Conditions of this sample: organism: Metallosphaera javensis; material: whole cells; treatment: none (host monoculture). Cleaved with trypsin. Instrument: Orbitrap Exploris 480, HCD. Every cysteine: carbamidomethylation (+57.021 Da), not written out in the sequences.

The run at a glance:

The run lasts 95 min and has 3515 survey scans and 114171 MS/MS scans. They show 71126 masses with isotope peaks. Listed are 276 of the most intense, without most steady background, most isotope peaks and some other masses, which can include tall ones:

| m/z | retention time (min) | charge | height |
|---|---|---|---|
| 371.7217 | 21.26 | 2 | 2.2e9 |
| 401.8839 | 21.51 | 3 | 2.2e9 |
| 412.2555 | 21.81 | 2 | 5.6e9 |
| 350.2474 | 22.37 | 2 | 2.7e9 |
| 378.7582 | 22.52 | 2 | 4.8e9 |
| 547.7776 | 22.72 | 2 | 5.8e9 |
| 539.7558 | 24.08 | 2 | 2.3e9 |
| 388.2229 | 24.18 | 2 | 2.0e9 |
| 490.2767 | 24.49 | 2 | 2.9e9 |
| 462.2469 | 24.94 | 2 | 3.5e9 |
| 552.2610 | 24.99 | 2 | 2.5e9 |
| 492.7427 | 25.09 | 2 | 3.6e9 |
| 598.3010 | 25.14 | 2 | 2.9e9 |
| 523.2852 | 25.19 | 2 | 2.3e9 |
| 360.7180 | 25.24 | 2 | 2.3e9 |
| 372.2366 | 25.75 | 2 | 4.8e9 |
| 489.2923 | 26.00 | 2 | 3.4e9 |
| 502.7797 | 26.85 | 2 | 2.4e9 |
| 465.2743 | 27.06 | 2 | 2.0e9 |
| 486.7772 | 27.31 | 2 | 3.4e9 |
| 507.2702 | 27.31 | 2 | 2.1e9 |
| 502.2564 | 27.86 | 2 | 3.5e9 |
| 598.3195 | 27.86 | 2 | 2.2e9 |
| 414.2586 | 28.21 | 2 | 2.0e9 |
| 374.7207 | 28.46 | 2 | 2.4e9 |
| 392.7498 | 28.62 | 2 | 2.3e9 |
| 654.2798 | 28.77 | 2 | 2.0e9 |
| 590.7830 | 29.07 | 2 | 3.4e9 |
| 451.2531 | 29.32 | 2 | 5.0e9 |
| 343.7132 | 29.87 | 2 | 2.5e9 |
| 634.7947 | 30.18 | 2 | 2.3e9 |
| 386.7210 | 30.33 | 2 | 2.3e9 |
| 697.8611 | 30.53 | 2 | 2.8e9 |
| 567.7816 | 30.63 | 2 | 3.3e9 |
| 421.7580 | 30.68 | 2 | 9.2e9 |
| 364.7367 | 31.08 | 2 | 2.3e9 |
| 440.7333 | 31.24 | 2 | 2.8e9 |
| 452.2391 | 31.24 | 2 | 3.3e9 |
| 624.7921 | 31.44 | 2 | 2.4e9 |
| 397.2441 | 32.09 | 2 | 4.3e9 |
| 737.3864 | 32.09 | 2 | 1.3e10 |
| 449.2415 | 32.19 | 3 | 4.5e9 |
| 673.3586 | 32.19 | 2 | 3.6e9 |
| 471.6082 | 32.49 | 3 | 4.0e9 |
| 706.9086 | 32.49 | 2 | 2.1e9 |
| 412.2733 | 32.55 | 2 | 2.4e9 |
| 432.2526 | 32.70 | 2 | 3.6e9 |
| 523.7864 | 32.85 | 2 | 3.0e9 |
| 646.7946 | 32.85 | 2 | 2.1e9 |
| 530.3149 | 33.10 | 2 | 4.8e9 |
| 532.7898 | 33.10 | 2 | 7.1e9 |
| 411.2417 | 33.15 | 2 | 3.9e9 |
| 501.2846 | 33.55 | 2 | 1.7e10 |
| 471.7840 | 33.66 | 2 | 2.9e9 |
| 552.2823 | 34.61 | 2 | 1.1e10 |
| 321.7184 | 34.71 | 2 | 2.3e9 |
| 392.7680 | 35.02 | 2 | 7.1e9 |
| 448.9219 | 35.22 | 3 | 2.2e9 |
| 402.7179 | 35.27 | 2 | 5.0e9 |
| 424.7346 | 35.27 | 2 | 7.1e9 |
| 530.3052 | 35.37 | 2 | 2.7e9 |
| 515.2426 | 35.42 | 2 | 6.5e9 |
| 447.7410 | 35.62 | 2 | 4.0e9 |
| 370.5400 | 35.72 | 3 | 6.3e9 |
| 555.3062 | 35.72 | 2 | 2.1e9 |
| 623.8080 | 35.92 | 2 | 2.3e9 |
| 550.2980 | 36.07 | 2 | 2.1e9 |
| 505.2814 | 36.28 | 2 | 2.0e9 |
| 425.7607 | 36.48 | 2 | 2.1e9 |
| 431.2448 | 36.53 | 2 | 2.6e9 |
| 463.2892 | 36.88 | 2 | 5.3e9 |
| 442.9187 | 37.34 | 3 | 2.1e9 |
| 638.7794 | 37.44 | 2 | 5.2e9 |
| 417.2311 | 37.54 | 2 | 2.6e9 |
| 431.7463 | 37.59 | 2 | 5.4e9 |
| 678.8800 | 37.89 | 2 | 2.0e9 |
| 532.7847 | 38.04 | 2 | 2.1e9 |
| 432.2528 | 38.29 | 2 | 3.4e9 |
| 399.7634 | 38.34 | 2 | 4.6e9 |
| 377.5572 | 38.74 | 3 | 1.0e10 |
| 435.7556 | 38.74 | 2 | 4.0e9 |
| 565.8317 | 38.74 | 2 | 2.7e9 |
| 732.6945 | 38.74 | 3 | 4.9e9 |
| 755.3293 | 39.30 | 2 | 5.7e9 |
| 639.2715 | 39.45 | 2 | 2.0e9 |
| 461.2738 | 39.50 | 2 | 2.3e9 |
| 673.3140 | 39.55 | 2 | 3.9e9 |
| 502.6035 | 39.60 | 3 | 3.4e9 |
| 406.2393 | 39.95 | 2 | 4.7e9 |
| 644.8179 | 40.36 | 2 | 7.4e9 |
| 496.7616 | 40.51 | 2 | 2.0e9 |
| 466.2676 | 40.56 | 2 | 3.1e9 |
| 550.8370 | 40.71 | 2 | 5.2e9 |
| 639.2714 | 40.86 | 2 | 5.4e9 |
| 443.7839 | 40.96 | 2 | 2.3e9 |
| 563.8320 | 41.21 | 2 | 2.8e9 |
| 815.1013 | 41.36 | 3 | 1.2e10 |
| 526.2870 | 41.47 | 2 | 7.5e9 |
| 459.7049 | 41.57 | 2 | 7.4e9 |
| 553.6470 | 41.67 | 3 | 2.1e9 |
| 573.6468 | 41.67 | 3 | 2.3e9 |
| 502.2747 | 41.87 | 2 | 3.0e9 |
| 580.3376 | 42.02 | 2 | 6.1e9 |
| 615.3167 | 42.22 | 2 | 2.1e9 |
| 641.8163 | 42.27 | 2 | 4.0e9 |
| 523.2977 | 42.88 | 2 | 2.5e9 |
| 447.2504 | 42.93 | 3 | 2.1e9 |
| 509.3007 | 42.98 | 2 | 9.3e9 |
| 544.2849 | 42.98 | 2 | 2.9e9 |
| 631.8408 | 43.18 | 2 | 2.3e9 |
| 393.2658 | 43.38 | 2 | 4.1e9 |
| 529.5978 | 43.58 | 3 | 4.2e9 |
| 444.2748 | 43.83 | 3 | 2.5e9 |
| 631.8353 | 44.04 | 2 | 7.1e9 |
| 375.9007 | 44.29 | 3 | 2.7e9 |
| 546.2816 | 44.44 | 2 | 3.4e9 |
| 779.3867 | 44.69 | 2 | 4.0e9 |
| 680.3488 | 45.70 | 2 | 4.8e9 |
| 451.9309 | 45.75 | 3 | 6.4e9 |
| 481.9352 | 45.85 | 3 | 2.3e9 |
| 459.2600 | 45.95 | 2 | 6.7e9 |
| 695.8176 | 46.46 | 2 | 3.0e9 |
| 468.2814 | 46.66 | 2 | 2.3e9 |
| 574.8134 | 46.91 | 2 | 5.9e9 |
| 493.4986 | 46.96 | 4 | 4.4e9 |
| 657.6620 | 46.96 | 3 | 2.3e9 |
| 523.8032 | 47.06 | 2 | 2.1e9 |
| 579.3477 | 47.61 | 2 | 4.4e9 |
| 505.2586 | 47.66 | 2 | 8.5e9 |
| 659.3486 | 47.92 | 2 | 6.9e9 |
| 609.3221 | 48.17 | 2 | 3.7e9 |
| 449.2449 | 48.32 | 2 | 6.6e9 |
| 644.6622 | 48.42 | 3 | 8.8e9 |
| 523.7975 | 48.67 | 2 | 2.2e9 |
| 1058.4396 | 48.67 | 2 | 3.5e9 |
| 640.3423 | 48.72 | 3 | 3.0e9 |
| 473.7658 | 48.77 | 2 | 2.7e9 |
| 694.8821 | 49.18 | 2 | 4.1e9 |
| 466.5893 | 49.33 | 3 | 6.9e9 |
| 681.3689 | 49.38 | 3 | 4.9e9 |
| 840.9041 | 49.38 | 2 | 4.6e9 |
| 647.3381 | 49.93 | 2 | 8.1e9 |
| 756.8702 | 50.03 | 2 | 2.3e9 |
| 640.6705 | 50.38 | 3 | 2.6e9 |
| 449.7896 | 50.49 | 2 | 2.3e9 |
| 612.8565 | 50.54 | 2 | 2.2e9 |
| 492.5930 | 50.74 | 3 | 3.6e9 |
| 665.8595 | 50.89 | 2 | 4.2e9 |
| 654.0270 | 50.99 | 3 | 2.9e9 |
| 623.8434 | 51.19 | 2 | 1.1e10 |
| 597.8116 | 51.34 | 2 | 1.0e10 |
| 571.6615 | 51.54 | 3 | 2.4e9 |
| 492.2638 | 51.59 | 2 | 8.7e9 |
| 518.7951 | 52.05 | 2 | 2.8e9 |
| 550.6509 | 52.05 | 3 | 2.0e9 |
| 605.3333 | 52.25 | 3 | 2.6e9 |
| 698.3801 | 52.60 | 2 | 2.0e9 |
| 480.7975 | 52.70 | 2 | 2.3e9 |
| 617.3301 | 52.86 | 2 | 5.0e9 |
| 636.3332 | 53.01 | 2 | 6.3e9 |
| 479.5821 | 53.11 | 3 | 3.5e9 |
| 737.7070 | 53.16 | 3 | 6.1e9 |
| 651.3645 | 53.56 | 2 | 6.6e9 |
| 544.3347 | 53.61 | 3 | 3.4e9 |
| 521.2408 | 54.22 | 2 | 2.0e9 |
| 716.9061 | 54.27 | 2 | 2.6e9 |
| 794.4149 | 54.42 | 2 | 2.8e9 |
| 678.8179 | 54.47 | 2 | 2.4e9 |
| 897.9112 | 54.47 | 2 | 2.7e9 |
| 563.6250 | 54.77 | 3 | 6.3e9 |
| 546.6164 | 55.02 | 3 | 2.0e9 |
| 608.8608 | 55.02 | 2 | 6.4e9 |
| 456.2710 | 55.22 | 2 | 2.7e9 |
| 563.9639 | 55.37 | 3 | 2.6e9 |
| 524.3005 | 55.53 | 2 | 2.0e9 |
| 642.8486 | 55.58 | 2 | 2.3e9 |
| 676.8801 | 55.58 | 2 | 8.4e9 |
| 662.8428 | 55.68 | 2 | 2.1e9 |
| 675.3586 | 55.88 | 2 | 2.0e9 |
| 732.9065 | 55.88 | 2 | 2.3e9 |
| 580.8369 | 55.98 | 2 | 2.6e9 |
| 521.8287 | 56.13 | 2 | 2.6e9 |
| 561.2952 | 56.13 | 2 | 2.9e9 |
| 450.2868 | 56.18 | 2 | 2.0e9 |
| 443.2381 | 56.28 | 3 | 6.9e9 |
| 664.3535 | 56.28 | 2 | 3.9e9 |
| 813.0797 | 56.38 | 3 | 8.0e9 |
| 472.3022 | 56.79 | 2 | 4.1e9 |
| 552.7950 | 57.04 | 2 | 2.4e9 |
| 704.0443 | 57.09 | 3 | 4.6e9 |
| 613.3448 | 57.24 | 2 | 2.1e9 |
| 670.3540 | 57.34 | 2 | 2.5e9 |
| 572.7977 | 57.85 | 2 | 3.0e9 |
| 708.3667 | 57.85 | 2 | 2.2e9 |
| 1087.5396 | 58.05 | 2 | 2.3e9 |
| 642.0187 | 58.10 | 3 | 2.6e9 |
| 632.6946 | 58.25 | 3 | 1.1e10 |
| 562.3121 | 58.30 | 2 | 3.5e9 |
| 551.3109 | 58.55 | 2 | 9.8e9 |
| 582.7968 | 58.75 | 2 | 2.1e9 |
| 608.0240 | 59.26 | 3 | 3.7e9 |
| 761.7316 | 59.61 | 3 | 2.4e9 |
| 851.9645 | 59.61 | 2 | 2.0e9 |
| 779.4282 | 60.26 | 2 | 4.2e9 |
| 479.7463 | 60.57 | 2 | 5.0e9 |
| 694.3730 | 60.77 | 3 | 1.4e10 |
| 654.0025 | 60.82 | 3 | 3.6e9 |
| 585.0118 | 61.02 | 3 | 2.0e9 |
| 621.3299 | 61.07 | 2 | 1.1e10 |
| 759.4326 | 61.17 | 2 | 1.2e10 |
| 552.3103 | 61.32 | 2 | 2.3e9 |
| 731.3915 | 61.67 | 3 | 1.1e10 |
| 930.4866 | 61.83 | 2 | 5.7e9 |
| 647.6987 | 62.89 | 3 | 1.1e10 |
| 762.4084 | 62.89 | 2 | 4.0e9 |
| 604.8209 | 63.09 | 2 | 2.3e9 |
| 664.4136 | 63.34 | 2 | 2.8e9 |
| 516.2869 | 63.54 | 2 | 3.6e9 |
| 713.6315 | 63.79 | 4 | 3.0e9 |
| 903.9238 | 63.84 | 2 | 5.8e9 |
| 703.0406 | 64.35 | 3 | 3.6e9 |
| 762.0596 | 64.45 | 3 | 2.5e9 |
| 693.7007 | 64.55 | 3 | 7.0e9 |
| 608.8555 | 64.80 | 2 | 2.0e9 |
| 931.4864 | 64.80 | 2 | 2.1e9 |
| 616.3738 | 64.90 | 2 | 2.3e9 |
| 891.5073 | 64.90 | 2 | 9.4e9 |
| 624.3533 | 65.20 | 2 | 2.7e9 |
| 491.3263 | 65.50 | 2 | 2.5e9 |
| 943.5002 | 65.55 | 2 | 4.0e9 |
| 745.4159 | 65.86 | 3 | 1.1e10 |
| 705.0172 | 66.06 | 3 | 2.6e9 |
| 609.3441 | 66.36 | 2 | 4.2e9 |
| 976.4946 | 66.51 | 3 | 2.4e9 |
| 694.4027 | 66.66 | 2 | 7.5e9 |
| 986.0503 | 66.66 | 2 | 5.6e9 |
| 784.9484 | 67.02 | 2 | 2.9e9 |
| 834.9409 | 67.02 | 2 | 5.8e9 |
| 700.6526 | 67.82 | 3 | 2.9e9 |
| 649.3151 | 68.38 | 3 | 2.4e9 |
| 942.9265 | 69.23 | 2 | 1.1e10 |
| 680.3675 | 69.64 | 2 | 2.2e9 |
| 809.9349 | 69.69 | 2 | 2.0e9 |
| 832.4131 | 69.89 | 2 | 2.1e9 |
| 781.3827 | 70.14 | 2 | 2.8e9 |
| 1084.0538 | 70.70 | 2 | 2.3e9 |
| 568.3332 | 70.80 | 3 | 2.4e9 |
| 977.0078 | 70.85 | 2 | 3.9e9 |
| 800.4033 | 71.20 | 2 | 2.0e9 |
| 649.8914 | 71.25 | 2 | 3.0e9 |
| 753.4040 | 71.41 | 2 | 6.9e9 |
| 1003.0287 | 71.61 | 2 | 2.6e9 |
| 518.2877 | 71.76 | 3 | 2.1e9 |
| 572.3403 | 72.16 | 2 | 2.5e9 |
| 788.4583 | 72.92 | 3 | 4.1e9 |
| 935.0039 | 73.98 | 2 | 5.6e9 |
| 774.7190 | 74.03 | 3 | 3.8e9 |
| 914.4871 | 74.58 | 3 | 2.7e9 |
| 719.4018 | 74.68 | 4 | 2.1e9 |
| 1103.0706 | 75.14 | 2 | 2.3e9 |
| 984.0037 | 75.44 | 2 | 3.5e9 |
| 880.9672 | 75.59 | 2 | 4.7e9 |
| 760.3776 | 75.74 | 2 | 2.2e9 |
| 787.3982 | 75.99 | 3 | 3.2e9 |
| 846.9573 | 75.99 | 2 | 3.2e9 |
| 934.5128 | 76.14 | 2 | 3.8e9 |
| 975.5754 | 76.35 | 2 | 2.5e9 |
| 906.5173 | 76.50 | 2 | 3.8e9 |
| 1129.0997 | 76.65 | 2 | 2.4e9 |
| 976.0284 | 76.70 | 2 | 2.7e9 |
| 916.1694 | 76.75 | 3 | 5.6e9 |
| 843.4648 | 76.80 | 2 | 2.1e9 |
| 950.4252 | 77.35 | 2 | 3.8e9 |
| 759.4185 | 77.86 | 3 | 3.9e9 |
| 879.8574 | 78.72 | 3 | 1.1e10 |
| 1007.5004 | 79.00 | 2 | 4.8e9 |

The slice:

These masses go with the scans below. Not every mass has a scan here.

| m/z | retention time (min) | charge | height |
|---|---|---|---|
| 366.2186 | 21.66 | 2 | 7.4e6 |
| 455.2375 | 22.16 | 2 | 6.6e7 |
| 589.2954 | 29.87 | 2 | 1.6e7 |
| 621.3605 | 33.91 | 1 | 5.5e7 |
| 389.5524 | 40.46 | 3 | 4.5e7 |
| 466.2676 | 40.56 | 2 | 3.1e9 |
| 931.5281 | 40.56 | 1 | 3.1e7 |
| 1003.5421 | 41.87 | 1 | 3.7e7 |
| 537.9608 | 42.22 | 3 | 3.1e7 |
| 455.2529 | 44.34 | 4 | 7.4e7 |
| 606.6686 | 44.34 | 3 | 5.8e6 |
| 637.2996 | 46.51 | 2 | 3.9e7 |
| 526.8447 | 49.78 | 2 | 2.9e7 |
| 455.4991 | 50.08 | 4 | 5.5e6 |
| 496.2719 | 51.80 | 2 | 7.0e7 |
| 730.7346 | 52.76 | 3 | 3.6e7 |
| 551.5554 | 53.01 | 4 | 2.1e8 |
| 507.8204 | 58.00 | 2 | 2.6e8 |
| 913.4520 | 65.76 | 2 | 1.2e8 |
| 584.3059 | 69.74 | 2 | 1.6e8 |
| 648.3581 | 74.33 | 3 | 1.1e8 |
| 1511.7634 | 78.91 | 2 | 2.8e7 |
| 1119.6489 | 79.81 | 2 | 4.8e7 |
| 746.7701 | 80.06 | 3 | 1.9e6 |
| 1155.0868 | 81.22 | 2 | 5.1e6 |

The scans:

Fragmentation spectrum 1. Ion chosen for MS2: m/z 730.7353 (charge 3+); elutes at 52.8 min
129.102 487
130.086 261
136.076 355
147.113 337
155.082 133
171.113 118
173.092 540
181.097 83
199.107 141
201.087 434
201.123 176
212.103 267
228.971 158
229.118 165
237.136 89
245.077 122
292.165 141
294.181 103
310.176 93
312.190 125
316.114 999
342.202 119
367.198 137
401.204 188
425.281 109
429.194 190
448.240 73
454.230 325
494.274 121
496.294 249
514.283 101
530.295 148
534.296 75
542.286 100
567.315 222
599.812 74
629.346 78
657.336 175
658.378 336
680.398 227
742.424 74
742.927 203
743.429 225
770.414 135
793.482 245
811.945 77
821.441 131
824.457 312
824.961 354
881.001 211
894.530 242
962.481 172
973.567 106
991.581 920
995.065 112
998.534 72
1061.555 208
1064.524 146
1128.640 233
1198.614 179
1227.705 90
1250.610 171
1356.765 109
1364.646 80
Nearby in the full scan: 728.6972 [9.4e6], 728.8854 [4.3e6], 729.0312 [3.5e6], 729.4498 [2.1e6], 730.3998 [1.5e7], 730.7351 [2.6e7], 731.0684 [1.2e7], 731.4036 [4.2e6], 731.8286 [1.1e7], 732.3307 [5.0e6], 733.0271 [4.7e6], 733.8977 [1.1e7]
Sequences that fit:
* AEDLLYKEVHPTIIISGYK selected as M+1 (secure, 99%)
Identified fragments: 129.102 [y1-H2O]; 130.086 [y1-NH3]; 136.076 [imm Y]; 147.113 [y1]; 171.113 [internal PT-CO]; 173.092 [a2]; 181.097 [internal PT-H2O]; 199.107 [internal PT]; 201.087 [b2]; 201.123 [internal IS]; 229.118 [internal DL]; 237.136 [internal VH]; 245.077 [internal ED]; 292.165 [y2-H2O]; 294.181 [internal PTI-H2O]; 310.176 [y2]; 312.190 [internal PTI]; 316.114 [b3]; 342.202 [internal DLL]; 367.198 [y3]; 401.204 [a4]; 429.194 [b4]; 454.230 [y4]; 494.274 [internal KEVH]; 496.294 [y9^2+]; 514.283 [a5]; 534.296 [internal LYKE]; 542.286 [b5]; 567.315 [y5]; 599.812 [b10^2+]; 680.398 [y6]; 742.927 [y13^2+]; 743.429 [y13^2+ isotope]; 793.482 [y7]; 811.945 [b14^2+]; 824.457 [y14^2+]; 824.961 [y14^2+ isotope]; 881.001 [y15^2+]; 894.530 [y8]; 962.481 [b8]; 973.567 [y9-H2O]; 991.581 [y9]; 995.065 [y17^2+]; 1061.555 [b9]; 1128.640 [y10]; 1198.614 [b10]; 1227.705 [y11]; 1356.765 [y12]

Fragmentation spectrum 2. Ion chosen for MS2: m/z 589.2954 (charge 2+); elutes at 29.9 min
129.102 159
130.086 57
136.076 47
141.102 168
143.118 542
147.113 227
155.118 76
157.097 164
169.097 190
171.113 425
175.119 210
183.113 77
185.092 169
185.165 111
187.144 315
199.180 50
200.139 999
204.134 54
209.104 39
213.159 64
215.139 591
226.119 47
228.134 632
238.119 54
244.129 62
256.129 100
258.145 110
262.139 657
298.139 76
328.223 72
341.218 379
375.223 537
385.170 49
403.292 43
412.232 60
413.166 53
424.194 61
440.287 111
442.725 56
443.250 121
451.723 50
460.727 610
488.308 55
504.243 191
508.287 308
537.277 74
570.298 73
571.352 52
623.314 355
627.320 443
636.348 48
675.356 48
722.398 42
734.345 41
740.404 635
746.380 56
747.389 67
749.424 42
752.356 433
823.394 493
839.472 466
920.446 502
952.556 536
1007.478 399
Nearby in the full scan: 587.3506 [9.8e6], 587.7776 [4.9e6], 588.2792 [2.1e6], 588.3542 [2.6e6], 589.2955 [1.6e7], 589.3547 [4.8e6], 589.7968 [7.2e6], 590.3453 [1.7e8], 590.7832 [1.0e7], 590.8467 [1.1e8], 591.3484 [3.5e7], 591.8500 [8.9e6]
Sequences that fit: no reliable match

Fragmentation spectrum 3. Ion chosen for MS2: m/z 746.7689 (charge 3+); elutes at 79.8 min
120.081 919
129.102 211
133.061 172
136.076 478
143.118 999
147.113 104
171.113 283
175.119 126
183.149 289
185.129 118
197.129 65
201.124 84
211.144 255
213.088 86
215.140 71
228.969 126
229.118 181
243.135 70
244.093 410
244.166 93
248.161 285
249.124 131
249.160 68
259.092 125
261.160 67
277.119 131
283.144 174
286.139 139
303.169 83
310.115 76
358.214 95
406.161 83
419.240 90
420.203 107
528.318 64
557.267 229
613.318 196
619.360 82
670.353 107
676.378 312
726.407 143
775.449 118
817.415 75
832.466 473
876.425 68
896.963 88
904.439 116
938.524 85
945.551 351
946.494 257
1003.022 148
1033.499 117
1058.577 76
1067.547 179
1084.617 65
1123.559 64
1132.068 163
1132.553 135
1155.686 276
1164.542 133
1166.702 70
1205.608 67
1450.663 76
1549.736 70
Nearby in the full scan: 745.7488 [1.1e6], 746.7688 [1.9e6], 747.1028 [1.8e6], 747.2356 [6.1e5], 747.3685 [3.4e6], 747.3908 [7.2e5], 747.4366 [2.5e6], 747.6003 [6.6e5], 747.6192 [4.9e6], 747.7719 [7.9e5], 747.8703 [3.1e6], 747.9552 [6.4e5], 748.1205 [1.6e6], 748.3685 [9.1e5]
Sequences that fit:
* LAEELGIPIFPIIGVGSLPFR (secure, 99%)
Identified fragments: 120.081 [imm F]; 175.119 [y1]; 185.129 [b2]; 358.214 [internal PIF]; 419.240 [y3]; 613.318 [b6]; 619.360 [y5]; 676.378 [y6]; 726.407 [b7]; 775.449 [y7]; 832.466 [y8]; 945.551 [y9]; 1155.686 [y11]

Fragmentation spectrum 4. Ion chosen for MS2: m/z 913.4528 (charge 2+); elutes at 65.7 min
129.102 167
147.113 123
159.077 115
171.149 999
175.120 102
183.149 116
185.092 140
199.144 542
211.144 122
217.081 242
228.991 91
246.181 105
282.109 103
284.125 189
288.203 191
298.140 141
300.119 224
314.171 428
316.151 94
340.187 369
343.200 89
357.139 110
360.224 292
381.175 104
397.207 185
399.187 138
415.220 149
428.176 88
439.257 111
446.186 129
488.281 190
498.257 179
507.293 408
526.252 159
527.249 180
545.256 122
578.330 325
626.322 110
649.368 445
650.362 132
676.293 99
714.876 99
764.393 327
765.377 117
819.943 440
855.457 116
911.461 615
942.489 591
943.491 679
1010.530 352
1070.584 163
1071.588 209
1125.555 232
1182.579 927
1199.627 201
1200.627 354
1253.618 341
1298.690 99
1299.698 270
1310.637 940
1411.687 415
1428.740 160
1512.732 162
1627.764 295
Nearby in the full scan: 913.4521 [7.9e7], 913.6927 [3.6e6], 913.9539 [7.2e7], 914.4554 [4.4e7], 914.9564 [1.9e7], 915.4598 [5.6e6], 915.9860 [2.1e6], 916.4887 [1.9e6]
Sequences that fit:
* VVDTTGAGDVFDAAFNVK (secure, 99%)
Identified fragments: 129.102 [y1-H2O]; 147.113 [y1]; 159.077 [internal TG]; 171.149 [a2]; 199.144 [b2]; 217.081 [internal DT]; 246.181 [y2]; 298.140 [internal VDT-H2O]; 314.171 [b3]; 316.151 [internal VDT]; 343.200 [y3-NH3]; 360.224 [y3]; 397.207 [b4-H2O]; 415.220 [b4]; 498.257 [b5-H2O]; 507.293 [y4]; 578.330 [y5]; 649.368 [y6]; 764.393 [y7]; 911.461 [y8]; 1010.530 [y9]; 1125.555 [y10]; 1182.579 [y11]; 1253.618 [y12]; 1310.637 [y13]; 1411.687 [y14]; 1512.732 [y15]; 1627.764 [y16]

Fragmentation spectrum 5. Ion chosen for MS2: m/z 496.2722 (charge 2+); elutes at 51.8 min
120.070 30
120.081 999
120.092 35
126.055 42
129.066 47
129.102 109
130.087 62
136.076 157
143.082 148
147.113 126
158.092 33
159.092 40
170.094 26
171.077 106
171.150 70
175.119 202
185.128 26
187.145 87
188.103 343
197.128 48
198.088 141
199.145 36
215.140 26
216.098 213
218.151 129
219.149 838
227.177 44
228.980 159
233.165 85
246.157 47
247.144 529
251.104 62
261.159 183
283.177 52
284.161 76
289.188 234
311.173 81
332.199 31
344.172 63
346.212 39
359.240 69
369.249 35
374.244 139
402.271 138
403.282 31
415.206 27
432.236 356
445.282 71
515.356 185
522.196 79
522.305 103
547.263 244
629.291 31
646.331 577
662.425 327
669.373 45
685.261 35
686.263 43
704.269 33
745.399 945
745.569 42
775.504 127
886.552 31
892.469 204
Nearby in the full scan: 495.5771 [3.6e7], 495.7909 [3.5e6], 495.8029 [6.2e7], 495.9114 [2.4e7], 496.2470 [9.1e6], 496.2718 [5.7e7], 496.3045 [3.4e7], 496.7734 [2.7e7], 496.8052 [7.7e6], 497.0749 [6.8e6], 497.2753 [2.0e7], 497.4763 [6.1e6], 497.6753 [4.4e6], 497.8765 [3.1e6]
Sequences that fit:
* VFVVDAWR (secure, 99%)
Identified fragments: 120.081 [imm F]; 158.092 [y1-NH3]; 159.092 [imm W]; 171.150 [internal VV-CO]; 175.119 [y1]; 199.145 [internal VV]; 219.149 [a2]; 247.144 [b2]; 344.172 [y2-NH3]; 346.212 [b3]; 415.206 [y3-NH3]; 432.236 [y3]; 445.282 [b4]; 547.263 [y4]; 646.331 [y5]; 745.399 [y6]; 892.469 [y7]
Likely interfering peptide: NTLFLIAAK (2+, m/z 495.80): 147.113 [y1]; 216.098 [b2]; 218.151 [y2]; 289.188 [y3]; 402.271 [y4]; 515.356 [y5]; 662.425 [y6]; 775.504 [y7]

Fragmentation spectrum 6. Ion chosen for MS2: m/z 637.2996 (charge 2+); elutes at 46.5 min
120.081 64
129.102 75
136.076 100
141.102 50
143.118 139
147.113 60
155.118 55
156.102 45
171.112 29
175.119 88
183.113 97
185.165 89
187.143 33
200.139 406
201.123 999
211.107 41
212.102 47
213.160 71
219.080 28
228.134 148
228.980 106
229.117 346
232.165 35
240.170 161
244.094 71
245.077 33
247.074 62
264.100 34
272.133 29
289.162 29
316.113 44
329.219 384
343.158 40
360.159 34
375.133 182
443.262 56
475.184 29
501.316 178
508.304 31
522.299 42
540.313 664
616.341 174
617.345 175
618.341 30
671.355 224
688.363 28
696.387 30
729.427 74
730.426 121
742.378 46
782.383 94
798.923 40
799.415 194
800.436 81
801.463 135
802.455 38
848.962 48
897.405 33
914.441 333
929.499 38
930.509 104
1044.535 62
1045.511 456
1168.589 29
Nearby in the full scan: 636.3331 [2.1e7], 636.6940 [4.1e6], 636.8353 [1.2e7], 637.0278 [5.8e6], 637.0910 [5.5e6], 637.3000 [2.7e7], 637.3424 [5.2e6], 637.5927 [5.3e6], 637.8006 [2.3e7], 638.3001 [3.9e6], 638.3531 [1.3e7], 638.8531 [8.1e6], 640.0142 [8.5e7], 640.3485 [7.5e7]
Sequences that fit:
* DIMDQMPNPK(+14.02)A (probable, 85%)
Identified fragments: 201.123 [a2]; 211.107 [b2-H2O]; 212.102 [internal PN]; 219.080 [internal MD-CO]; 229.117 [b2]; 232.165 [y2]; 240.170 [internal PK(+14.02)]; 244.094 [internal DQ]; 247.074 [internal MD]; 329.219 [y3]; 360.159 [b3]; 375.133 [internal MDQ]; 443.262 [y4]; 475.184 [b4]; 540.313 [y5]; 671.355 [y6]; 782.383 [y7-NH3]; 799.415 [y7]; 897.405 [y8-NH3]; 914.441 [y8]

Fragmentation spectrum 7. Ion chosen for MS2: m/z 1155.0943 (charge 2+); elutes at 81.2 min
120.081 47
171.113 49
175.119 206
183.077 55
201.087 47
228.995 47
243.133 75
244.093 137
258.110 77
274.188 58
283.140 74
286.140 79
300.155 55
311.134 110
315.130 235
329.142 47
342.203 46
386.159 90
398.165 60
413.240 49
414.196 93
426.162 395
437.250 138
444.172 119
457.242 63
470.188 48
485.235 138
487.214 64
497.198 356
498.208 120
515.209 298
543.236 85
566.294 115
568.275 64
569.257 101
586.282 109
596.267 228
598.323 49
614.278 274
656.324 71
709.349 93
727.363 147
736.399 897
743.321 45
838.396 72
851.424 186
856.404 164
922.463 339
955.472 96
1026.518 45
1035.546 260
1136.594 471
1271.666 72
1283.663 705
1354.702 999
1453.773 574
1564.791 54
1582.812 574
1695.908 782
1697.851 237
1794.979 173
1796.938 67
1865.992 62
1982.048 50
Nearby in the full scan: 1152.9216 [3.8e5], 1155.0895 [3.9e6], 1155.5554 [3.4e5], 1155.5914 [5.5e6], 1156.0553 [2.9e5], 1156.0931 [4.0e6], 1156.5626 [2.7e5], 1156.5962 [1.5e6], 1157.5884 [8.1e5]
Sequences that fit:
* EAGADAVLEVAFTLADGIEYVR (probable, 90%)
Identified fragments: 120.081 [imm F]; 171.113 [internal AV]; 175.119 [y1]; 183.077 [b2-H2O]; 201.087 [b2]; 243.133 [internal LE]; 244.093 [internal GAD]; 258.110 [b3]; 274.188 [y2]; 286.140 [internal DAV]; 300.155 [internal EVA]; 311.134 [b4-H2O]; 315.130 [internal AGAD]; 329.142 [b4]; 342.203 [internal VLE]; 413.240 [internal AVLE]; 426.162 [b5-H2O]; 437.250 [y3]; 444.172 [b5]; 487.214 [a6]; 497.198 [b6-H2O]; 515.209 [b6]; 566.294 [y4]; 586.282 [a7]; 596.267 [b7-H2O]; 614.278 [b7]; 709.349 [b8-H2O]; 727.363 [b8]; 736.399 [y6]; 838.396 [b9-H2O]; 851.424 [y7]; 856.404 [b9]; 922.463 [y8]; 955.472 [b10]; 1026.518 [b11]; 1035.546 [y9]; 1136.594 [y10]; 1283.663 [y11]; 1354.702 [y12]; 1453.773 [y13]; 1564.791 [y14-H2O]; 1582.812 [y14]; 1695.908 [y15]; 1794.979 [y16]; 1865.992 [y17]

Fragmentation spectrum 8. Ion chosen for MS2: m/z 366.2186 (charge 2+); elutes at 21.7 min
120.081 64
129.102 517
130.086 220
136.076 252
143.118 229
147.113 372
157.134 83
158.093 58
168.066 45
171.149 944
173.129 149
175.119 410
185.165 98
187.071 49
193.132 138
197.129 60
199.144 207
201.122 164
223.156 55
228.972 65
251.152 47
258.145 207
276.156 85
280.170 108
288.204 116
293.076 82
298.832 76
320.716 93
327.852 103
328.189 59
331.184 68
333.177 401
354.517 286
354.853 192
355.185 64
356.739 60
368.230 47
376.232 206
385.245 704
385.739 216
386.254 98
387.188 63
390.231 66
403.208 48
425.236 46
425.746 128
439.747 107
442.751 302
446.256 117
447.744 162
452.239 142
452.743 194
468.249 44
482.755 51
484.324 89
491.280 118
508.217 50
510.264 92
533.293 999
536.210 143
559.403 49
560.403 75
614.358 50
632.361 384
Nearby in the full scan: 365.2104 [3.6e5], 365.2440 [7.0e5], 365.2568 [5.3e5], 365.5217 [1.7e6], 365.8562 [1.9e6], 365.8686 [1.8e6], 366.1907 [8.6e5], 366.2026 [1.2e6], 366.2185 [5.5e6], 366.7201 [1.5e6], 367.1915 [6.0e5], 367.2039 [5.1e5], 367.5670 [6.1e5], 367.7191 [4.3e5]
Sequences that fit:
* VVSLGEK (probable, 95%)
Identified fragments: 129.102 [y1-H2O]; 130.086 [y1-NH3]; 147.113 [y1]; 171.149 [a2]; 199.144 [b2]; 258.145 [y2-H2O]; 276.156 [y2]; 333.177 [y3]; 387.188 [internal SLGE]; 446.256 [y4]; 533.293 [y5]; 632.361 [y6]

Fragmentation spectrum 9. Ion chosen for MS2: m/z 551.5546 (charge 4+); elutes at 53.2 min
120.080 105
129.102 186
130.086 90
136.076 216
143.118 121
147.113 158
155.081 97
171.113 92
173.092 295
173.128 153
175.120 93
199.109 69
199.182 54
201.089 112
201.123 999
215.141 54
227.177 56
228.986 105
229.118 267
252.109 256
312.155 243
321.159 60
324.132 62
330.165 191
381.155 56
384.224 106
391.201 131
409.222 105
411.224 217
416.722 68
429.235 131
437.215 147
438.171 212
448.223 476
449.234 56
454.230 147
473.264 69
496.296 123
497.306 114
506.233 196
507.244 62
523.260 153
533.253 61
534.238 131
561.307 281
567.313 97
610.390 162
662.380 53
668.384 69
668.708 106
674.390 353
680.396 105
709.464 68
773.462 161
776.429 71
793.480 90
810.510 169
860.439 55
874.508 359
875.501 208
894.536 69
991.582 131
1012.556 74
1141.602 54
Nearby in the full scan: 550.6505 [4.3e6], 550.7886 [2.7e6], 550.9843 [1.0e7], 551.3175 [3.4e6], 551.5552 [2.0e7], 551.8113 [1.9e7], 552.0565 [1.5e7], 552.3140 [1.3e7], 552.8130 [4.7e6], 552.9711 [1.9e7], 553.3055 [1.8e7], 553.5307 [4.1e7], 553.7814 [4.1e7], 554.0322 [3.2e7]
Sequences that fit:
* AEDLLYK(+14.02)EVHPTIIISGYK (outside chance, 20%)
* AED(+14.02)LLYKEVHPTIIISGYK (outside chance, 10%)
* AEDLLYKE(+14.02)VHPTIIISGYK (outside chance, 5%)
Same sequence; the site is what is uncertain.
Identified fragments (top candidate): 129.102 [y1-H2O]; 130.086 [y1-NH3]; 136.076 [imm Y]; 147.113 [y1]; 173.092 [a2]; 201.089 [b2]; 454.230 [y4]; 496.296 [y9^2+]; 567.313 [y5]; 662.380 [y6-H2O]; 668.384 [y17^3+]; 680.396 [y6]; 793.480 [y7]; 875.501 [b15^2+]; 894.536 [y8]; 991.582 [y9]

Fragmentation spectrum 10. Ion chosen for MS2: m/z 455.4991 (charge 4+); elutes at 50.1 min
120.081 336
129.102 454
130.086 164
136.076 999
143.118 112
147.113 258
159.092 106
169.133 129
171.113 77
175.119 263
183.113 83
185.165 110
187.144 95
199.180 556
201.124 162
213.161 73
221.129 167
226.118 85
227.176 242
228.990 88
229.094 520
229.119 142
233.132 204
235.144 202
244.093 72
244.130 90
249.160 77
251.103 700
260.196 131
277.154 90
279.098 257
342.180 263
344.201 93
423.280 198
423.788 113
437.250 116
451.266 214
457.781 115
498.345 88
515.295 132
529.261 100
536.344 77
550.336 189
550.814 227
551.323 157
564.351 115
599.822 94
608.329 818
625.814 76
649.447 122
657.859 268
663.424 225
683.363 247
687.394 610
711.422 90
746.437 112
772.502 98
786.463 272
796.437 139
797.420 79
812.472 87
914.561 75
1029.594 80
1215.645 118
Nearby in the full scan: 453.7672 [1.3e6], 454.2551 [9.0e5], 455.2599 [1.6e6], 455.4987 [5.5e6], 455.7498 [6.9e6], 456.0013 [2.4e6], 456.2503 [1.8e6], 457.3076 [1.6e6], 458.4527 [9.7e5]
Sequences that fit:
* ILDYVN(+0.98)ADKVHVLYR (secure, 99%)
Identified fragments: 136.076 [imm Y]; 175.119 [y1]; 185.165 [internal VL-CO]; 199.180 [a2]; 201.124 [internal LD-CO]; 213.161 [internal VL]; 227.176 [b2]; 229.119 [internal LD]; 244.130 [internal DK]; 249.160 [internal LY-CO]; 251.103 [internal DY-CO]; 277.154 [internal LY]; 279.098 [internal DY]; 344.201 [y5^2+]; 451.266 [y3]; 457.781 [y7^2+]; 515.295 [y8^2+]; 550.336 [y4]; 550.814 [y9^2+]; 608.329 [y10^2+]; 657.859 [y11^2+]; 687.394 [y5]; 786.463 [y6]; 914.561 [y7]; 1029.594 [y8]; 1215.645 [y10]

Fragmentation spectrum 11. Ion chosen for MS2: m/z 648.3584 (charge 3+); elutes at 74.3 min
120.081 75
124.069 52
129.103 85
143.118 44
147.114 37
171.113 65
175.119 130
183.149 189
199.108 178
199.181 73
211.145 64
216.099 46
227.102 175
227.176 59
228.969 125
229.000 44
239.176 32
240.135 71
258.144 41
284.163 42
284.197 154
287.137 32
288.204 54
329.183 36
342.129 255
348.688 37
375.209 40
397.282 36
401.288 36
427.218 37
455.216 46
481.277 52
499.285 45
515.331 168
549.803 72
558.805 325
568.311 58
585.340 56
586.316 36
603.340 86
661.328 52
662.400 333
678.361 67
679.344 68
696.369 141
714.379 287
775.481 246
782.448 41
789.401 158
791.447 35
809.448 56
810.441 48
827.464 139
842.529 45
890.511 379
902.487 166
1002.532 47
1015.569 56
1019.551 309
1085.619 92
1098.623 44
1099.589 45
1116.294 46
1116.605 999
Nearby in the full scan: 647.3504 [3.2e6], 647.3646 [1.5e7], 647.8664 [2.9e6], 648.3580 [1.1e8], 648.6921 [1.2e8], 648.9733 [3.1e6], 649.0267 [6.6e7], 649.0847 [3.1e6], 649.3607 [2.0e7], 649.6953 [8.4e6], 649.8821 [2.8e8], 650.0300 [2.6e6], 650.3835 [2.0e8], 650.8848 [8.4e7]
Sequences that fit: unidentified

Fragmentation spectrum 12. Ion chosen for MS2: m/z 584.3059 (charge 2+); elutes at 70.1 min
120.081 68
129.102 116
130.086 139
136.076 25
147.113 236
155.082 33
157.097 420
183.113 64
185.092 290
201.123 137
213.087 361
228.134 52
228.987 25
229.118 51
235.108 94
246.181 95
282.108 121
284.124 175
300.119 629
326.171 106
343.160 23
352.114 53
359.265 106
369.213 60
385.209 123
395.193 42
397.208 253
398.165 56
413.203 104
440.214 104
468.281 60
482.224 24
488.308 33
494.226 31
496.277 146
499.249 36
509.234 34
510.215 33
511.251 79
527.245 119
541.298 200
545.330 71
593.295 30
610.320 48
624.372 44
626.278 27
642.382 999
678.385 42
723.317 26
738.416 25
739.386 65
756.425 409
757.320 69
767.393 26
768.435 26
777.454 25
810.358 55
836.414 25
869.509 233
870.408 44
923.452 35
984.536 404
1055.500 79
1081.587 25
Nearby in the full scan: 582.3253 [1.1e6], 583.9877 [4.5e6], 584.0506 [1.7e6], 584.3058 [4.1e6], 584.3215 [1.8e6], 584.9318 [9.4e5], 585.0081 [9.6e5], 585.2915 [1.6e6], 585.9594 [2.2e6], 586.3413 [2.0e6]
Sequences that fit:
* DFQVGDFVLK (probable, 90%)
Identified fragments: 120.081 [imm F]; 129.102 [y1-H2O]; 130.086 [y1-NH3]; 147.113 [y1]; 235.108 [a2]; 359.265 [y3]; 678.385 [y6]; 777.454 [y7]

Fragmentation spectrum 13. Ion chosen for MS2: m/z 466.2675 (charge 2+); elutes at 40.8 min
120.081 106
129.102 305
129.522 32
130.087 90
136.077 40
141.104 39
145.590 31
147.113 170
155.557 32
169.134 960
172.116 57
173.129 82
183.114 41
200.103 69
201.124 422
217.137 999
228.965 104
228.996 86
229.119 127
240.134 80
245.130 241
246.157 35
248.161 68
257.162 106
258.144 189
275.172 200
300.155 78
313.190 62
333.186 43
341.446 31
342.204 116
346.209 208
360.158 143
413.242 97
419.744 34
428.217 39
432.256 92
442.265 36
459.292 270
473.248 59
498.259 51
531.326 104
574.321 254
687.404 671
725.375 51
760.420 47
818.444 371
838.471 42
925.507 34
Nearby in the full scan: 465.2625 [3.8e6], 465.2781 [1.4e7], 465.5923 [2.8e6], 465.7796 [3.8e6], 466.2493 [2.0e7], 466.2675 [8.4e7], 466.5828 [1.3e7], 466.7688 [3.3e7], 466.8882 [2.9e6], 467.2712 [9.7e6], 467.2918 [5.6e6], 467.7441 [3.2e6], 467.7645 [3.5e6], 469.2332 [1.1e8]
Sequences that fit:
* IMIDLAQK (secure, 99%)
Identified fragments: 129.102 [y1-H2O]; 130.087 [y1-NH3]; 147.113 [y1]; 200.103 [internal AQ]; 201.124 [internal ID-CO]; 217.137 [a2]; 229.119 [internal ID]; 245.130 [b2]; 257.162 [y2-H2O]; 258.144 [y2-NH3]; 275.172 [y2]; 300.155 [internal DLA]; 342.204 [internal IDL]; 346.209 [y3]; 360.158 [internal MID]; 413.242 [internal IDLA]; 428.217 [internal DLAQ]; 442.265 [y4-NH3]; 459.292 [y4]; 473.248 [b4]; 574.321 [y5]; 687.404 [y6]; 818.444 [y7]

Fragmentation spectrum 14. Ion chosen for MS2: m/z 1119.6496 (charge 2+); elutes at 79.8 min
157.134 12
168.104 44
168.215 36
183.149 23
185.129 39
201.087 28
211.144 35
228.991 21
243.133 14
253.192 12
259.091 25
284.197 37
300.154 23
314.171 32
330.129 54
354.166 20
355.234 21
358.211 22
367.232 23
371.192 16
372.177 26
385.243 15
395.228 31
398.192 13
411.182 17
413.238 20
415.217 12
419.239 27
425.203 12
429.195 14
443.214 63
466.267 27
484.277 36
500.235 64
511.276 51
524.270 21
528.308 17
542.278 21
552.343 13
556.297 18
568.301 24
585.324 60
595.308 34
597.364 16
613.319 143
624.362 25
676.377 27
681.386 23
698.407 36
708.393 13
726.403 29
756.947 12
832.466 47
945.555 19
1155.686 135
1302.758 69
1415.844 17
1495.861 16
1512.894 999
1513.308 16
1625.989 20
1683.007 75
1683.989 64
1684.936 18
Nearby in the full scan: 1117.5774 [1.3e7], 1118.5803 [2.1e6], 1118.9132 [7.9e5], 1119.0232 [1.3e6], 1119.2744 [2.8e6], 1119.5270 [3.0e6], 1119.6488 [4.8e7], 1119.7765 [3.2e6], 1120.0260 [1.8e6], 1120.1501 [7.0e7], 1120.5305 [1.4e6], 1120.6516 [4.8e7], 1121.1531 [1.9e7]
Same neutral mass as scan 3, at another charge and at about the same time. The peaks in common include that scan's b2, b6, b7, y3, y6, y8, y9 and y11.
Sequences that fit:
* LAEELGIPIFPIIGVGSLPFR (secure, 99%)
Identified fragments: 157.134 [a2]; 183.149 [internal IP-CO]; 185.129 [b2]; 201.087 [internal AE]; 211.144 [internal IP]; 243.133 [internal EL]; 259.091 [internal EE]; 284.197 [internal LGI]; 300.154 [internal ELG]; 314.171 [b3]; 330.129 [internal AEE]; 354.166 [internal EEL-H2O]; 358.211 [internal PIF]; 372.177 [internal EEL]; 413.238 [internal ELGI]; 415.217 [a4]; 419.239 [y3]; 425.203 [b4-H2O]; 429.195 [internal EELG]; 443.214 [b4]; 556.297 [b5]; 585.324 [a6]; 595.308 [b6-H2O]; 613.319 [b6]; 676.377 [y6]; 698.407 [a7]; 708.393 [b7-H2O]; 726.403 [b7]; 756.947 [y14^2+]; 832.466 [y8]; 945.555 [y9]; 1155.686 [y11]; 1302.758 [y12]; 1415.844 [y13]; 1495.861 [y14-NH3]; 1512.894 [y14]; 1625.989 [y15]; 1683.007 [y16]

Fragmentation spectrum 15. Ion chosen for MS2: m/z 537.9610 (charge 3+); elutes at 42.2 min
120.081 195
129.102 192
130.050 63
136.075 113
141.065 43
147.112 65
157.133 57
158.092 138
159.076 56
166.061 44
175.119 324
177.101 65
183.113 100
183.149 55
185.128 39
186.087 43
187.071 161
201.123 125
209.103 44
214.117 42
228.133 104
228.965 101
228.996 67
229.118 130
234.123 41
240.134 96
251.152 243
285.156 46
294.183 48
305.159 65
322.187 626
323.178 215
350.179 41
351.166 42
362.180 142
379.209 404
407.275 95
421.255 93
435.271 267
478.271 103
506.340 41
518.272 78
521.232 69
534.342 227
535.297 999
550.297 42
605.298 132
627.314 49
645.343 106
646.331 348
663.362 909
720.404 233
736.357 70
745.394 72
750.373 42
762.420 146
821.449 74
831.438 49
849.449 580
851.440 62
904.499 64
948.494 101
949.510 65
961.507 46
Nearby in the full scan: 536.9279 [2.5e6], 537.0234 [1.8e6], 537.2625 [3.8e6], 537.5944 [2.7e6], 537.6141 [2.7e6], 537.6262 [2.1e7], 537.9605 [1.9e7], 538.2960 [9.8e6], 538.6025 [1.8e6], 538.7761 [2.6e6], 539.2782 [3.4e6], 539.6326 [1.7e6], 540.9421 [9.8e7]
Sequences that fit:
* LHAIVEGEVQGVGFR selected as M+1 (secure, 99%)
Identified fragments: 120.081 [imm F]; 157.133 [internal AI-CO]; 158.092 [y1-NH3]; 159.076 [internal EG-CO]; 175.119 [y1]; 185.128 [internal AI]; 186.087 [internal QG]; 187.071 [internal EG]; 201.123 [internal VE-CO]; 209.103 [internal HA]; 214.117 [internal GVG]; 228.133 [internal VQ]; 229.118 [internal VE]; 251.152 [b2]; 285.156 [internal VQG]; 305.159 [y2-NH3]; 322.187 [b3]; 362.180 [y3-NH3]; 379.209 [y3]; 407.275 [a4]; 421.255 [internal HAIV]; 435.271 [b4]; 478.271 [y4]; 518.272 [y5-NH3]; 534.342 [b5]; 535.297 [y5]; 645.343 [b13^2+]; 646.331 [y6-NH3]; 663.362 [y6]; 720.404 [b7]; 745.394 [y7-NH3]; 762.420 [y7]; 821.449 [a8]; 831.438 [b8-H2O]; 849.449 [b8]; 948.494 [y9]

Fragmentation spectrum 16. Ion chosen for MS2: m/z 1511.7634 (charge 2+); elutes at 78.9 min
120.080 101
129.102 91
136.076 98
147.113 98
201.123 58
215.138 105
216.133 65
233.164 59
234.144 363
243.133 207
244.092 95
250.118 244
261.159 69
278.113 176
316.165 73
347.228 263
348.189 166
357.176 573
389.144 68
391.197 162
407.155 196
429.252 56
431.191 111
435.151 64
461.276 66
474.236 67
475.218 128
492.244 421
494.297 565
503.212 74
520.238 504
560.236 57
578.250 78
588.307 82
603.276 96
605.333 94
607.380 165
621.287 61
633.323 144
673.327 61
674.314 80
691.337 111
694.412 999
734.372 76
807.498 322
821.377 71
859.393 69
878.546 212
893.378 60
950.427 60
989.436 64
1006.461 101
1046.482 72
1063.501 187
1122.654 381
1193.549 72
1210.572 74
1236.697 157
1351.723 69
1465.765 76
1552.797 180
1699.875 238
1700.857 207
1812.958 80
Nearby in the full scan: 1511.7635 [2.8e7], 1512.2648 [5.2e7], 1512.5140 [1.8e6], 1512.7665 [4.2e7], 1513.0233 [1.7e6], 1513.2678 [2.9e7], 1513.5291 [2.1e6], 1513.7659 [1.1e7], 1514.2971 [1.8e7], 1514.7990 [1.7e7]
Sequences that fit:
* IENYITGSNAFIFSNDNPFAISIFLSK (secure, 99%)
Identified fragments: 120.080 [imm F]; 129.102 [y1-H2O]; 136.076 [imm Y]; 147.113 [y1]; 201.123 [internal IS]; 215.138 [a2]; 216.133 [y2-H2O]; 233.164 [internal FI-CO]; 234.144 [y2]; 243.133 [b2]; 244.092 [internal EN]; 250.118 [internal NY-CO]; 261.159 [internal FI]; 278.113 [internal NY]; 316.165 [internal PFA]; 347.228 [y3]; 348.189 [internal IFS]; 357.176 [b3]; 389.144 [internal ENY-H2O]; 391.197 [internal NYI]; 407.155 [internal ENY]; 429.252 [internal PFAI]; 461.276 [internal ISIF]; 492.244 [a4]; 494.297 [y4]; 503.212 [b4-NH3]; 520.238 [b4]; 607.380 [y5]; 633.323 [b5]; 694.412 [y6]; 734.372 [b6]; 807.498 [y7]; 1046.482 [b10-NH3]; 1063.501 [b10]; 1122.654 [y10]; 1193.549 [b11-NH3]; 1210.572 [b11]; 1236.697 [y11]; 1351.723 [y12]; 1465.765 [y13]; 1552.797 [y14]; 1699.875 [y15]; 1812.958 [y16]

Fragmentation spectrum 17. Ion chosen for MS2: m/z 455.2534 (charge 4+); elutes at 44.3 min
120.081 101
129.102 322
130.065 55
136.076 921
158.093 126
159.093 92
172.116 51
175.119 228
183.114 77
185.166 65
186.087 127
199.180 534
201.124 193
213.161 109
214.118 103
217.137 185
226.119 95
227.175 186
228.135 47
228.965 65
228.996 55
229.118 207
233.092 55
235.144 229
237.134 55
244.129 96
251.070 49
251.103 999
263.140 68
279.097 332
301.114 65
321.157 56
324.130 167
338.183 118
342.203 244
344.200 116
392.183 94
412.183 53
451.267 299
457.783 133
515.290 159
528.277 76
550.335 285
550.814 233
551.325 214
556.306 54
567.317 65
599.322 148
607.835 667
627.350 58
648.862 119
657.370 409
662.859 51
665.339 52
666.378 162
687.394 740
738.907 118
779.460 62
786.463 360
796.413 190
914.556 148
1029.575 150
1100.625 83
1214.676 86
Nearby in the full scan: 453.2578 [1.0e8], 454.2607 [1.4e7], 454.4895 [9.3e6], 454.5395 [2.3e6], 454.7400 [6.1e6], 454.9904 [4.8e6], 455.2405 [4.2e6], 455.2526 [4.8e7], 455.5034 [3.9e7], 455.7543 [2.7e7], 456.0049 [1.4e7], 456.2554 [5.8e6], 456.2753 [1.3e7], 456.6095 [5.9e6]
Compared with scan 10, the neutral mass is about 0.98 Da lighter. Recurring here: that scan's y5, y5^2+, y6, y7, y7^2+, y8, y8^2+ and y9^2+. Shifted by that mass, divided by the ion's charge: that scan's y10^2+ to 607.835, y11^2+ to 657.370.
Sequences that fit:
* ILDYVNADKVHVLYR (secure, 99%)
Identified fragments: 136.076 [imm Y]; 158.093 [y1-NH3]; 175.119 [y1]; 185.166 [internal VL-CO]; 186.087 [internal NA]; 199.180 [a2]; 201.124 [internal LD-CO]; 213.161 [internal VL]; 214.118 [internal VN]; 227.175 [b2]; 229.118 [internal LD]; 235.144 [internal YV-CO]; 237.134 [internal VH]; 244.129 [internal DK]; 251.103 [internal DY-CO]; 263.140 [internal YV]; 279.097 [internal DY]; 301.114 [internal NAD]; 321.157 [y2-NH3]; 338.183 [y2]; 342.203 [b3]; 344.200 [y5^2+]; 392.183 [internal LDY]; 451.267 [y3]; 457.783 [y7^2+]; 515.290 [y8^2+]; 550.335 [y4]; 550.814 [y9^2+]; 599.322 [y10-NH3^2+]; 607.835 [y10^2+]; 648.862 [y11-NH3^2+]; 657.370 [y11^2+]; 687.394 [y5]; 738.907 [y12^2+]; 786.463 [y6]; 796.413 [y13^2+]; 914.556 [y7]; 1029.575 [y8]; 1100.625 [y9]

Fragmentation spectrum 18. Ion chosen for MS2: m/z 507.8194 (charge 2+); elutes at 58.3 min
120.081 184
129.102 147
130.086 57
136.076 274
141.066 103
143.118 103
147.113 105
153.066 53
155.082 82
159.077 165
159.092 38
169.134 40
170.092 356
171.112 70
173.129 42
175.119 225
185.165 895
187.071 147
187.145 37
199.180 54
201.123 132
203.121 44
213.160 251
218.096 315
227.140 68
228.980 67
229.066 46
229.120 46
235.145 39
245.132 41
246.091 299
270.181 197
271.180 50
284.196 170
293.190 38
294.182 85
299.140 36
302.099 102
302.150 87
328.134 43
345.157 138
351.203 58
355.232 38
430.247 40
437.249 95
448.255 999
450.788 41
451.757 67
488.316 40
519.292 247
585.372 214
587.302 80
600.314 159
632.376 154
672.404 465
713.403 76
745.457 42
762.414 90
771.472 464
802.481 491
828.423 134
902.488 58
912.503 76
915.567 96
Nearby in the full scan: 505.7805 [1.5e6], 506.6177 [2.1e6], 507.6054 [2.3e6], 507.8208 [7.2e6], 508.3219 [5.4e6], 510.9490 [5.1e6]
Sequences that fit:
* VLGLLAPGFK (secure, 99%)
Identified fragments: 120.081 [imm F]; 129.102 [y1-H2O]; 130.086 [y1-NH3]; 147.113 [y1]; 185.165 [a2]; 213.160 [b2]; 270.181 [b3]; 284.196 [internal LGL]; 294.182 [y2]; 302.150 [internal PGF]; 351.203 [y3]; 355.232 [internal GLLA]; 430.247 [y4-H2O]; 448.255 [y4]; 519.292 [y5]; 632.376 [y6]; 745.457 [y7]; 802.481 [y8]; 915.567 [y9]

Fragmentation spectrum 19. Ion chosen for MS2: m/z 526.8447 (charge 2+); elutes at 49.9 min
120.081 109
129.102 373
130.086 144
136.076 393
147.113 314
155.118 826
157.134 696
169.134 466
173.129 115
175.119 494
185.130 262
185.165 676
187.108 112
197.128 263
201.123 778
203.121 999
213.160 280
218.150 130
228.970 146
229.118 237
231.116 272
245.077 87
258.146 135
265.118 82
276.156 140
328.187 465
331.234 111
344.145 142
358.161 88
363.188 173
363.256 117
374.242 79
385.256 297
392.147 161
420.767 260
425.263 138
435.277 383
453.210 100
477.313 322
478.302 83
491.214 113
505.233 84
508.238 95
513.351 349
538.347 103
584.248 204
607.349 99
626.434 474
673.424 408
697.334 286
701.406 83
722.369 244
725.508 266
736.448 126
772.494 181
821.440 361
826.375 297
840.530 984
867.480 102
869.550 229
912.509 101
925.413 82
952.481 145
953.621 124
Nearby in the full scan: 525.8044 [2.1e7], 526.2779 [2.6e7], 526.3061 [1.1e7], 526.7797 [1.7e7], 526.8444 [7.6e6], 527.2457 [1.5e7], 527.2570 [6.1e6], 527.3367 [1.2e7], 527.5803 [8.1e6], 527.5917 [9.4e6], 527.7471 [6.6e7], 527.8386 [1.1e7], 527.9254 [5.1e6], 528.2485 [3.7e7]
Sequences that fit:
* VLDVLKPIR (secure, 99%)
Identified fragments: 175.119 [y1]; 185.165 [a2]; 213.160 [b2]; 328.187 [b3]; 363.256 [y6^2+]; 374.242 [b7-H2O^2+]; 385.256 [y3]; 420.767 [y7^2+]; 477.313 [y8^2+]; 513.351 [y4]; 626.434 [y5]; 725.508 [y6]; 840.530 [y7]; 953.621 [y8]

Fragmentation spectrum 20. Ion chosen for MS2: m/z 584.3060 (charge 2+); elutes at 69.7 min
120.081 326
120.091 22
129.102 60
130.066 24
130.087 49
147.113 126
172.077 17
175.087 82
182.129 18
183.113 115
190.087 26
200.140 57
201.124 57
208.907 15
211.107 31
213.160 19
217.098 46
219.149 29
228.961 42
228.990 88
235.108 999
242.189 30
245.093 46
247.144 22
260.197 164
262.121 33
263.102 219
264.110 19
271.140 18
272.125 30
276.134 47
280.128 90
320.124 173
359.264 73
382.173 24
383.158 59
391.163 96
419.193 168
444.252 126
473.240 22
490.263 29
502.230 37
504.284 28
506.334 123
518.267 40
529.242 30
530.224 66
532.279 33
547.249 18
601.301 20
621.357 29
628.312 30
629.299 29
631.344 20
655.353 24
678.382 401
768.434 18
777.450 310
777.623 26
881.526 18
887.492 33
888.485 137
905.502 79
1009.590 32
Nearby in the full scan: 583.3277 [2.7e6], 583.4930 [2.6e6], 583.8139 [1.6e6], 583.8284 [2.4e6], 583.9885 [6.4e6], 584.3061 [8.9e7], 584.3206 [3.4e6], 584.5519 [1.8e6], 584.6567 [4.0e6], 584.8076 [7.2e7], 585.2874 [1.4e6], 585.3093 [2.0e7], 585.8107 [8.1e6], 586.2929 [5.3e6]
Same precursor as scan 12 and at about the same time. Shared peaks include scan 12's y1, y3, y6 and y7.
Sequences that fit:
* DFQVGDFVLK (secure, 99%)
Identified fragments: 120.081 [imm F]; 129.102 [y1-H2O]; 130.087 [y1-NH3]; 147.113 [y1]; 213.160 [internal VL]; 219.149 [internal FV-CO]; 235.108 [a2]; 245.093 [b2-H2O]; 247.144 [internal FV]; 260.197 [y2]; 263.102 [b2]; 272.125 [internal VGD]; 276.134 [internal FQ]; 320.124 [internal GDF]; 359.264 [y3]; 391.163 [b3]; 419.193 [internal VGDF]; 444.252 [y8-H2O^2+]; 506.334 [y4]; 529.242 [b5-H2O]; 530.224 [b5-NH3]; 547.249 [b5]; 621.357 [y5]; 678.382 [y6]; 777.450 [y7]; 887.492 [y8-H2O]; 888.485 [y8-NH3]; 905.502 [y8]

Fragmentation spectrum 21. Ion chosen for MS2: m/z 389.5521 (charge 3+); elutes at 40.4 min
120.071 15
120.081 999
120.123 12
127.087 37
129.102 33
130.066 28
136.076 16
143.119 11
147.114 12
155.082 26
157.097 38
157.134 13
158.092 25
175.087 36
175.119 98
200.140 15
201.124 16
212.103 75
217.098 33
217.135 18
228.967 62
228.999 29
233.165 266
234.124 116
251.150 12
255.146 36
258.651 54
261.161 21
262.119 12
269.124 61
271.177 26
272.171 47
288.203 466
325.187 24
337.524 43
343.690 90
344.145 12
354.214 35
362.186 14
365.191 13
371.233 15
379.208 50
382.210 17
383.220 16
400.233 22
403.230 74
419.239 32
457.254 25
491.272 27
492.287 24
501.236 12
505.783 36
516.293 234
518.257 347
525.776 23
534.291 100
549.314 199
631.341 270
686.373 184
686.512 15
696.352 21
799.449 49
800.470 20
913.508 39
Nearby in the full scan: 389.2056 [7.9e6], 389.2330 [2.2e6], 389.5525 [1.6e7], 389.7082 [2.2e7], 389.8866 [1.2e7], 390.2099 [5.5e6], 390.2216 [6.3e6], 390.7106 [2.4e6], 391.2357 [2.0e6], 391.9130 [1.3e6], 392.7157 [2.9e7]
Sequences that fit: unknown

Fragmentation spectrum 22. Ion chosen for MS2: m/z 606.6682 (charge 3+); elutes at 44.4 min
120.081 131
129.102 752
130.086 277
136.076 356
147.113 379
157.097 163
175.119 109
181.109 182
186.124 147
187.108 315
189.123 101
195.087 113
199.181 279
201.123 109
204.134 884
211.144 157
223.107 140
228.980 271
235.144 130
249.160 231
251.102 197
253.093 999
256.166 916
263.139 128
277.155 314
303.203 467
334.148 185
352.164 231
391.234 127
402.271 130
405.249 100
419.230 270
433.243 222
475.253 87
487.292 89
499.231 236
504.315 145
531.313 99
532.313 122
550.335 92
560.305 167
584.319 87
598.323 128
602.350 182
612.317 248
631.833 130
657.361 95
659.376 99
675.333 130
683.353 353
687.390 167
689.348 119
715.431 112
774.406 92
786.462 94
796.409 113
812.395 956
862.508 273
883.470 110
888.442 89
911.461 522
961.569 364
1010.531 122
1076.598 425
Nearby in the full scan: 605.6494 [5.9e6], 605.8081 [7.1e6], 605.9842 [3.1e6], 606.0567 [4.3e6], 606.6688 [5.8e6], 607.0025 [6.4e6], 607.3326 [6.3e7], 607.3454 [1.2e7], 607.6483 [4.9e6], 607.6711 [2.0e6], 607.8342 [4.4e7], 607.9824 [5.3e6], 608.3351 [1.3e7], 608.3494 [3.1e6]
The same neutral mass as scan 17, at another charge and at about the same time. Shared peaks include scan 17's y1, y4, y5, y6, y11^2+ and y13^2+.
Sequences that fit:
* ILDYVNADKVHVLYR (probable, 90%)
Identified fragments: 136.076 [imm Y]; 175.119 [y1]; 199.181 [a2]; 550.335 [y4]; 657.361 [y11^2+]; 687.390 [y5]; 786.462 [y6]; 796.409 [y13^2+]
Likely interfering peptide: HDVFLAEVVGK (2+, m/z 607.33): 147.113 [y1]; 204.134 [y2]; 253.093 [b2]; 303.203 [y3]; 402.271 [y4]; 499.231 [b4]; 531.313 [y5]; 602.350 [y6]; 683.353 [b6]; 715.431 [y7]; 812.395 [b7]; 911.461 [b8]; 961.569 [y9]; 1010.531 [b9]; 1076.598 [y10]

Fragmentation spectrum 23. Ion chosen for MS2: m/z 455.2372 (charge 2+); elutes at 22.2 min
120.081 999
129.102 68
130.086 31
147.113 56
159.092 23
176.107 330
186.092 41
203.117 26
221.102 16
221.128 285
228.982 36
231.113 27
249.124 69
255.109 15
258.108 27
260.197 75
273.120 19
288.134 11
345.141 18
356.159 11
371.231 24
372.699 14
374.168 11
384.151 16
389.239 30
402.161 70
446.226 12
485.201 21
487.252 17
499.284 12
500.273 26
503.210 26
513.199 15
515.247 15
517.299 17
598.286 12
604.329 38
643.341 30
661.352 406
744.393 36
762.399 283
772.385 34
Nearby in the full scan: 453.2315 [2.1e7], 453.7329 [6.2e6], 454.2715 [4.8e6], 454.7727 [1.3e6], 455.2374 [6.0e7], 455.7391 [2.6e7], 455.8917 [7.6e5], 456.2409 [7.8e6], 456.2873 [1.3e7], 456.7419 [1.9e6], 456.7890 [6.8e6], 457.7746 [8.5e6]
Sequences that fit:
* FTGSQELK (secure, 99%)
Identified fragments: 120.081 [imm F]; 129.102 [y1-H2O]; 130.086 [y1-NH3]; 147.113 [y1]; 221.128 [a2]; 231.113 [b2-H2O]; 249.124 [b2]; 255.109 [internal GSQ-H2O]; 258.108 [internal QE]; 260.197 [y2]; 273.120 [internal GSQ]; 288.134 [b3-H2O]; 345.141 [internal SQE]; 371.231 [y3-H2O]; 372.699 [y7-H2O^2+]; 374.168 [internal TGSQ]; 389.239 [y3]; 402.161 [internal GSQE]; 499.284 [y4-H2O]; 500.273 [y4-NH3]; 517.299 [y4]; 604.329 [y5]; 643.341 [y6-H2O]; 661.352 [y6]; 744.393 [y7-H2O]; 762.399 [y7]

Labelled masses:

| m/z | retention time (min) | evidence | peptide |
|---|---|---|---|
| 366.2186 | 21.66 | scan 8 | VVSLGEK |
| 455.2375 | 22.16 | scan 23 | FTGSQELK |
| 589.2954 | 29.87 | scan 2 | unknown |
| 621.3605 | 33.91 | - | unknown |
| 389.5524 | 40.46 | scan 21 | unknown |
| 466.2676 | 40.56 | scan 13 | IMIDLAQK |
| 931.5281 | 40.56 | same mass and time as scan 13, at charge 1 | IMIDLAQK |
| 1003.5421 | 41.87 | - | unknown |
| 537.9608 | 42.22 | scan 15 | LHAIVEGEVQGVGFR selected as M+1 |
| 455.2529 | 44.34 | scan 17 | ILDYVNADKVHVLYR |
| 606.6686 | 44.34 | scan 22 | ILDYVNADKVHVLYR |
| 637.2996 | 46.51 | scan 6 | DIMDQMPNPK(+14.02)A |
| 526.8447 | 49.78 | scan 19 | VLDVLKPIR |
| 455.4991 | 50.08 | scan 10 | ILDYVN(+0.98)ADKVHVLYR |
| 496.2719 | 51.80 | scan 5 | VFVVDAWR |
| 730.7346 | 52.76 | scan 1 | AEDLLYKEVHPTIIISGYK selected as M+1 |
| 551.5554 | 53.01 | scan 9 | AEDLLYK(+14.02)EVHPTIIISGYK (only a guess) |
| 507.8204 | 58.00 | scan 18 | VLGLLAPGFK |
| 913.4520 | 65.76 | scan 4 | VVDTTGAGDVFDAAFNVK |
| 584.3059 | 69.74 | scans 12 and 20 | DFQVGDFVLK |
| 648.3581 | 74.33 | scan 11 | unknown |
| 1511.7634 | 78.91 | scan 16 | IENYITGSNAFIFSNDNPFAISIFLSK |
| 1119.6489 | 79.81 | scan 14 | LAEELGIPIFPIIGVGSLPFR |
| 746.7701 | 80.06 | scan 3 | LAEELGIPIFPIIGVGSLPFR |
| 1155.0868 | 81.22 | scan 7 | EAGADAVLEVAFTLADGIEYVR |